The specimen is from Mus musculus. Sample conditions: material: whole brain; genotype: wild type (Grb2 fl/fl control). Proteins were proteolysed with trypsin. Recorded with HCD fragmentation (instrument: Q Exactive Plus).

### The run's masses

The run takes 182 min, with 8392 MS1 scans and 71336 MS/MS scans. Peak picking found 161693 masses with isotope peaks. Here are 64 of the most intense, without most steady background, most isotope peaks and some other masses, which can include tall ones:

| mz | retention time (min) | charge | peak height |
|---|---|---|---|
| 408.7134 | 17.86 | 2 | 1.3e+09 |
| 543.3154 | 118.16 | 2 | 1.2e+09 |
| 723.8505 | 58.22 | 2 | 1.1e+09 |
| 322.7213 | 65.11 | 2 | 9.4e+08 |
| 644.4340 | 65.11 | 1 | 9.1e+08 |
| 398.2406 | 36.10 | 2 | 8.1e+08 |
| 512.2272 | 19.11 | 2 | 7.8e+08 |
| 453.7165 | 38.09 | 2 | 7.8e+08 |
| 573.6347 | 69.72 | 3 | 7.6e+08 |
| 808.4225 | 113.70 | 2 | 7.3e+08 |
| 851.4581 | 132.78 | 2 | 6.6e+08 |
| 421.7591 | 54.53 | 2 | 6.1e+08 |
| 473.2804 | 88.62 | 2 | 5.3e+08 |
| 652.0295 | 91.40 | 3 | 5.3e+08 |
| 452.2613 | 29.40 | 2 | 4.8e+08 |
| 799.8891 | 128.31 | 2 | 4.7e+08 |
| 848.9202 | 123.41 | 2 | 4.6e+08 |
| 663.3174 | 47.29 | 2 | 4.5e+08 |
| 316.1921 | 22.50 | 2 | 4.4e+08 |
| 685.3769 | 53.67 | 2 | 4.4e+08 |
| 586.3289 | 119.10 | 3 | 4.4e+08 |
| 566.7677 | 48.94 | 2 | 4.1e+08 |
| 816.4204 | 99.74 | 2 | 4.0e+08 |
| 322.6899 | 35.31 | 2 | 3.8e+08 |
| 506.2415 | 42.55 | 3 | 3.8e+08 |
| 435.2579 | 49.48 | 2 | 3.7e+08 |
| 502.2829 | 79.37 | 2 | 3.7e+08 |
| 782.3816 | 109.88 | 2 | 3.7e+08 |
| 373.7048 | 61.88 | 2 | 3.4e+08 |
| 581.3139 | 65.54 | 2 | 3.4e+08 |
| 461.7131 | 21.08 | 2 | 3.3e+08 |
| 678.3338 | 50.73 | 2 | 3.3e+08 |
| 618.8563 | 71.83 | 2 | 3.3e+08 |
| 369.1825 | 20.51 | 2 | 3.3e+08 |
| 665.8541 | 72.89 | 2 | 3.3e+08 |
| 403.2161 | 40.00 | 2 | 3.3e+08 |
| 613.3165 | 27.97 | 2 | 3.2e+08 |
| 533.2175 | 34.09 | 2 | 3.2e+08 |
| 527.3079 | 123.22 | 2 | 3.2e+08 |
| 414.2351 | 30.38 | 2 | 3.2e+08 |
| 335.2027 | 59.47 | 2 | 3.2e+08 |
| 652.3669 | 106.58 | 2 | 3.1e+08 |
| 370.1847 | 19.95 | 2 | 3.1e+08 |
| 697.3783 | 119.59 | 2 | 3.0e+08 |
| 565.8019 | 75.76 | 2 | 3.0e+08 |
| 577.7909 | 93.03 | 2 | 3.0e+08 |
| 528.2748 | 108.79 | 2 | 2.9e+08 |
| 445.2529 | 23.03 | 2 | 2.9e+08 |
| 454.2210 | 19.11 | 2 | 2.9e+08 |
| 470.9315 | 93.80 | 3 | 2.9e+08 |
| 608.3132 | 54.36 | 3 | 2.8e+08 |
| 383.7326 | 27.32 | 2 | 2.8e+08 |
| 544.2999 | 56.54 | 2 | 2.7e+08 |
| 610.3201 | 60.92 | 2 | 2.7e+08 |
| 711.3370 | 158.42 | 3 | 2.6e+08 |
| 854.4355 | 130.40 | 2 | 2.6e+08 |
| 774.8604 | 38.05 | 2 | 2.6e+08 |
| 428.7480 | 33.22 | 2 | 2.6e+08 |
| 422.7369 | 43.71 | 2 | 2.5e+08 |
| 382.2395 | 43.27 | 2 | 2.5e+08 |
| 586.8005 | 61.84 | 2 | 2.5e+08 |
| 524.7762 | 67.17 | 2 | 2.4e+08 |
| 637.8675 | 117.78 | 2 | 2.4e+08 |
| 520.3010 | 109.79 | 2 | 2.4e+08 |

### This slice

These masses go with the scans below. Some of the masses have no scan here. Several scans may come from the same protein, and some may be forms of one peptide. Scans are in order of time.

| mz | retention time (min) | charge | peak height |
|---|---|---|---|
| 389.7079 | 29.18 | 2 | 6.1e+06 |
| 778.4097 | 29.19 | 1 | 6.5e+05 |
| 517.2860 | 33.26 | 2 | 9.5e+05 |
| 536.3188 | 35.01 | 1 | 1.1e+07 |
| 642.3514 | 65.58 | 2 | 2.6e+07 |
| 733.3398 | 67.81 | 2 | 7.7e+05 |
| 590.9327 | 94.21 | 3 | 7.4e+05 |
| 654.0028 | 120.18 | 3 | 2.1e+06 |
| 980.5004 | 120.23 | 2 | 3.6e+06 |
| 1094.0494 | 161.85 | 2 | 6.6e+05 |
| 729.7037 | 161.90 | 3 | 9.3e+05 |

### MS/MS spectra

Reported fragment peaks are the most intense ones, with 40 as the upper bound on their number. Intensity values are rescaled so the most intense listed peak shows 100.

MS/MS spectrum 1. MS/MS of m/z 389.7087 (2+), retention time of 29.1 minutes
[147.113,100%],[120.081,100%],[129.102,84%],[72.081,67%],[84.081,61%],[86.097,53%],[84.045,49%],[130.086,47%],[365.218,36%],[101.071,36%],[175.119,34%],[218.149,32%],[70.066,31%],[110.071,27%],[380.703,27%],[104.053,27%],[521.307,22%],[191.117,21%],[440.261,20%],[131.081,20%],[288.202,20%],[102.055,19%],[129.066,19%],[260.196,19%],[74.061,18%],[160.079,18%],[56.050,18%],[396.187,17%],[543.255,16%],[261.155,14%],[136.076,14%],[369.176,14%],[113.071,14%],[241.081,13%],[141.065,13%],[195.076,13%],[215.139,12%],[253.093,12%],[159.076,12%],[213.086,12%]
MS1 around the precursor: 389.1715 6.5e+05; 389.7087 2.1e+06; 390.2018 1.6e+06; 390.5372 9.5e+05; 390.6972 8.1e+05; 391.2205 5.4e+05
First choice: QEGVFAK
P(correct): 0.99
Matched peaks:
mz,ion
147.113,y1
218.149,y2
365.218,y3
521.307,y5
261.155,y5^2
129.102,y1-H2O
130.086,y1-NH3
241.081,b2-NH3
396.187,b4-H2O
543.255,b5-H2O
101.071,a1
380.703,precursor-H2O^2
72.081,imm(V)
84.045,imm(E-H2O)
84.081,imm(K-NH3)
102.055,imm(E)
120.081,imm(F)

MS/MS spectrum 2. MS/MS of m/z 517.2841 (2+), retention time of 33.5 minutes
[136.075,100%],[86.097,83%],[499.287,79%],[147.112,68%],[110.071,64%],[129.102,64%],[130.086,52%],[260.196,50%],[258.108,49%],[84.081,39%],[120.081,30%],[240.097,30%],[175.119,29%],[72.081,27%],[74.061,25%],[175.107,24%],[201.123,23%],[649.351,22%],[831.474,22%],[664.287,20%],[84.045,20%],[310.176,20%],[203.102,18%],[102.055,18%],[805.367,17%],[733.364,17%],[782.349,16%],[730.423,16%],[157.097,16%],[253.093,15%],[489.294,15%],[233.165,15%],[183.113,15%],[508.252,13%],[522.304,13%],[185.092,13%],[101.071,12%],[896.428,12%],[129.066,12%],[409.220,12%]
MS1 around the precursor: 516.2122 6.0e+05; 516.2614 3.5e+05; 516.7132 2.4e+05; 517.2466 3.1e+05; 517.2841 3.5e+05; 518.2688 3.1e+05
First choice: TTTGHLIYK
P(correct): 0.90
Matched peaks:
mz,ion
147.112,y1
310.176,y2
730.423,y6
831.474,y7
203.102,b2
129.102,y1-H2O
130.086,y1-NH3
185.092,b2-H2O
74.061,a1
175.107,a2
409.220,internal TGHL
84.081,imm(K-NH3)
86.097,imm(L/I)
110.071,imm(H)
136.075,imm(Y)

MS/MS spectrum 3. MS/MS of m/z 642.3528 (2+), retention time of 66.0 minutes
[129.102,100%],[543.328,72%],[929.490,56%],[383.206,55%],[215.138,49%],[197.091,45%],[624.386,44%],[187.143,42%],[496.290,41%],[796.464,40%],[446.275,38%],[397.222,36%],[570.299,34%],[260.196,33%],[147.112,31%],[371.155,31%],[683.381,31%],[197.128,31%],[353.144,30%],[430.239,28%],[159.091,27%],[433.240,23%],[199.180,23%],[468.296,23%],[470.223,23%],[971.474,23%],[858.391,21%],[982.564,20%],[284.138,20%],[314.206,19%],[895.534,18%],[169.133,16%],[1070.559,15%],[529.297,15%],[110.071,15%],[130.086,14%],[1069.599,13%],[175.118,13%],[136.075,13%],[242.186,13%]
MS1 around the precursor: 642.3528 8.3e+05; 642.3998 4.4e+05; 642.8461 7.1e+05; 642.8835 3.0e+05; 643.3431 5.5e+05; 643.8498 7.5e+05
First choice: [Acetyl]-TASSVLLHTGQK
P(correct): 0.99
Matched peaks:
mz,ion
147.112,y1
433.240,y4
570.299,y5
683.381,y6
796.464,y7
895.534,y8
982.564,y9
1069.599,y10
129.102,y1-H2O
130.086,y1-NH3
197.091,b2-H2O
371.155,b4-H2O
470.223,b5-H2O
110.071,imm(H)

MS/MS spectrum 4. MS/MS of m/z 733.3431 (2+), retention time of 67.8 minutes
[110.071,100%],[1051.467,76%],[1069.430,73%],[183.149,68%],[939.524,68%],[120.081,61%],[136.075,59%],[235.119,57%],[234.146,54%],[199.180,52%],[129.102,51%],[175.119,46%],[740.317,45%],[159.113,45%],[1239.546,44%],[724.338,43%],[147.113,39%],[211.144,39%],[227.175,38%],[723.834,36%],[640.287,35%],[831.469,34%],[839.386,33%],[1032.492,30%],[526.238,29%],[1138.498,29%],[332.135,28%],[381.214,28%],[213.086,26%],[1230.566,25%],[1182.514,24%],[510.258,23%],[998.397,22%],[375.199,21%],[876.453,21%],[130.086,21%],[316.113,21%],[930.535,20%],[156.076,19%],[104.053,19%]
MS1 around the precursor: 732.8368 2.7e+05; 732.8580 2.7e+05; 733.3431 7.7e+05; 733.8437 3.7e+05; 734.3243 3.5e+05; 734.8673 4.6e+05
First choice: SVPLAEEEDFDSK
P(correct): 0.90
Matched peaks:
mz,ion
147.113,y1
234.146,y2
998.397,y8
1069.430,y9
1182.514,y10
640.287,y11^2
129.102,y1-H2O
130.086,y1-NH3
159.113,a2
724.338,precursor-H2O^2
120.081,imm(F)

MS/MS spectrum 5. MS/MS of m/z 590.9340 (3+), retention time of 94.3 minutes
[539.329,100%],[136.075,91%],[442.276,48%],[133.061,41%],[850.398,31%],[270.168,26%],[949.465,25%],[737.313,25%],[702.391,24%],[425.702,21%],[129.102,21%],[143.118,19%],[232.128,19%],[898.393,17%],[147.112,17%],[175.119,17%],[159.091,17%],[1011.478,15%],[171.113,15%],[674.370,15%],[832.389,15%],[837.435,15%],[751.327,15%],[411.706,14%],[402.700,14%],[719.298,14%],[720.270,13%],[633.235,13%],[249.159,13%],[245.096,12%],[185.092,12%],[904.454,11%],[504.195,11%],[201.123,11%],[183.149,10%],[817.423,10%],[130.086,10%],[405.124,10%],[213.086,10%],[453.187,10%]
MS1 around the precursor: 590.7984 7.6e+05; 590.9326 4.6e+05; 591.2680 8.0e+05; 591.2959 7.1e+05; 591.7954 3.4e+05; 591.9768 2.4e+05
First choice: PM[Oxidation]C[Carbamidomethyl]VESFSDYPPLGR
P(correct): 0.99
Matched peaks:
mz,ion
175.119,y1
442.276,y4
539.329,y5
270.168,y5^2
702.391,y6
817.423,y7
904.454,y8
245.096,b2
405.124,b3
504.195,b4
633.235,b5
720.270,b6
143.118,internal LG-CO
171.113,internal LG
136.075,imm(Y)

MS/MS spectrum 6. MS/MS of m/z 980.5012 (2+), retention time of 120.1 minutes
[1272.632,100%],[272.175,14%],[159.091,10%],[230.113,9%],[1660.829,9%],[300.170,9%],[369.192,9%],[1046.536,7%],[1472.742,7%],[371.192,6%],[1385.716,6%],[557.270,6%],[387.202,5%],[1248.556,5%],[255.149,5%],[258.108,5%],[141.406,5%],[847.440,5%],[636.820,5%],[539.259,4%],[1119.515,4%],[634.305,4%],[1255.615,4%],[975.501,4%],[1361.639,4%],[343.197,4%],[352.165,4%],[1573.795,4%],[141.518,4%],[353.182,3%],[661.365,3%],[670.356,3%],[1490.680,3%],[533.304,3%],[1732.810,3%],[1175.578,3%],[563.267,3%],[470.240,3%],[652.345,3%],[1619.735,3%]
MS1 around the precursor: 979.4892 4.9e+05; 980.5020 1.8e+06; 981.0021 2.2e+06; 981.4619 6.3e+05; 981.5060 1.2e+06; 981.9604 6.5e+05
First choice: WLSTSIPEAQWQSSLAR
P(correct): 0.99
Matched peaks:
mz,ion
533.304,y5
661.365,y6
847.440,y7
975.501,y8
1046.536,y9
1175.578,y10
1272.632,y11
636.820,y11^2
1385.716,y12
1472.742,y13
1573.795,y14
1660.829,y15
300.170,b2
387.202,b3
1255.615,y11-NH3
369.192,b3-H2O
470.240,b4-H2O
557.270,b5-H2O
670.356,b6-H2O
272.175,a2
159.091,imm(W)
Another precursor seems to contribute: TQLEELEDELQATEDAK [z=2] - b2 230.113, b3 343.197, y5 563.267, y6 634.305, y10 1119.515, y11 1248.556, y12 1361.639, y13 1490.680, y14 1619.735, y15 1732.810

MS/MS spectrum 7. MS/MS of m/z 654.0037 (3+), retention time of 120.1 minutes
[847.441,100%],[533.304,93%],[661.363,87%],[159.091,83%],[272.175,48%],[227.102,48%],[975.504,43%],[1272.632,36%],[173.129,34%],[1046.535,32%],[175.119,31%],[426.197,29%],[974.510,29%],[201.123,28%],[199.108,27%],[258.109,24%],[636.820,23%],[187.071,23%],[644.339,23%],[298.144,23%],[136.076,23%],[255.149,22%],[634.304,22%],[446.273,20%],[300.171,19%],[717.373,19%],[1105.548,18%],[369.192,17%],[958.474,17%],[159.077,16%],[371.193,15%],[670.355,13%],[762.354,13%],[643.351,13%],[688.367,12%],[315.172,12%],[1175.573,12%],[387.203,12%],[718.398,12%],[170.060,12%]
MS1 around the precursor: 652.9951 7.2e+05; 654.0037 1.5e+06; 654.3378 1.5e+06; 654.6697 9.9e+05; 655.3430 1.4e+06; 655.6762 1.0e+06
The same neutral mass as scan 6, at another charge and at about the same time. The peaks in common include that scan's y5, y6, y7, y8, y9, y10, y11 and y11^2.
First choice: WLSTSIPEAQWQSSLAR
P(correct): 0.99
Matched peaks:
mz,ion
175.119,y1
446.273,y4
533.304,y5
661.363,y6
847.441,y7
975.504,y8
1046.535,y9
1175.573,y10
1272.632,y11
636.820,y11^2
300.171,b2
387.203,b3
688.367,b6
643.351,y6-H2O
644.339,y6-NH3
958.474,y8-NH3
369.192,b3-H2O
670.355,b6-H2O
272.175,a2
173.129,internal LS-CO
199.108,internal PE-CO
201.123,internal LS
227.102,internal PE
426.197,internal PEAQ
159.091,imm(W)

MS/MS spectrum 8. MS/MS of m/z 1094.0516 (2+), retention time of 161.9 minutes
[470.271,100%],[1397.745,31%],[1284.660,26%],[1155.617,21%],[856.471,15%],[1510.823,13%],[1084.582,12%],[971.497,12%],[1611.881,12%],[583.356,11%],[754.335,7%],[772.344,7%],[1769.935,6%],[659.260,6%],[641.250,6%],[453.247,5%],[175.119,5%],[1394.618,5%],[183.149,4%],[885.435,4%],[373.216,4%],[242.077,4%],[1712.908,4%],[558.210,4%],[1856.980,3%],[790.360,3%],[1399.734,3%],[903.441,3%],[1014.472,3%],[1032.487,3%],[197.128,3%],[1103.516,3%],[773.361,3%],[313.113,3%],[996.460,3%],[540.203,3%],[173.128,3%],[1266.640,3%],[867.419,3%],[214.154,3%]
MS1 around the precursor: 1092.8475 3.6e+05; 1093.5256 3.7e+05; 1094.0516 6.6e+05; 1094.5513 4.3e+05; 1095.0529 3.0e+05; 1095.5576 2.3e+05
First choice: DGSASGTTLLEALDC[Carbamidomethyl]ILPPTR
P(correct): 0.99
Matched peaks:
mz,ion
175.119,y1
373.216,y3
470.271,y4
583.356,y5
856.471,y7
971.497,y8
1084.582,y9
1155.617,y10
1284.660,y11
1397.745,y12
1510.823,y13
1611.881,y14
1712.908,y15
1769.935,y16
1856.980,y17
790.360,b9
903.441,b10
1032.487,b11
1103.516,b12
453.247,y4-NH3
1266.640,y11-H2O
242.077,b3-H2O
313.113,b4-H2O
558.210,b7-H2O
659.260,b8-H2O
772.344,b9-H2O
885.435,b10-H2O
1014.472,b11-H2O

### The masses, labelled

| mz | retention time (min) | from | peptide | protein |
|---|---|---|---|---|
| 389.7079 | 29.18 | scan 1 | QEGVFAK | Fasn |
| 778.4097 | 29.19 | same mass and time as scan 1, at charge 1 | QEGVFAK | Fasn |
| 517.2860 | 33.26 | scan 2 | TTTGHLIYK | Eef1a1 (or a close relative) |
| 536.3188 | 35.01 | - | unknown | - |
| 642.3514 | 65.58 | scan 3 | [Acetyl]-TASSVLLHTGQK | Akr1a1 |
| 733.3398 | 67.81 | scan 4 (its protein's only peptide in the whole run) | SVPLAEEEDFDSK | Ttbk1 (rests on one peptide) |
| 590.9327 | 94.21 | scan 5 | PM[Oxidation]C[Carbamidomethyl]VESFSDYPPLGR | Eef1a1 |
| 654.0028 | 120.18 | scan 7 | WLSTSIPEAQWQSSLAR | Fasn |
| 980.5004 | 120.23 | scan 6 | WLSTSIPEAQWQSSLAR | Fasn |
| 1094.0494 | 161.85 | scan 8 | DGSASGTTLLEALDC[Carbamidomethyl]ILPPTR | Eef1a1 |
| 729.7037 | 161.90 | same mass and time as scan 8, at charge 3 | DGSASGTTLLEALDC[Carbamidomethyl]ILPPTR | Eef1a1 |

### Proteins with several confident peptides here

- Scans 1, 6 and 7: 2 peptides of Fatty acid synthase (Fasn, P19096). These scans cover residues 667-673 and 712-728 of its 2504 residues.
- Scans 2, 5 and 8: 3 peptides of Elongation factor 1-alpha 1 (Eef1a1, P10126). These scans cover residues 22-30, 220-240 and 409-423 of its 462 residues. 1 of the peptides could also come from a close relative.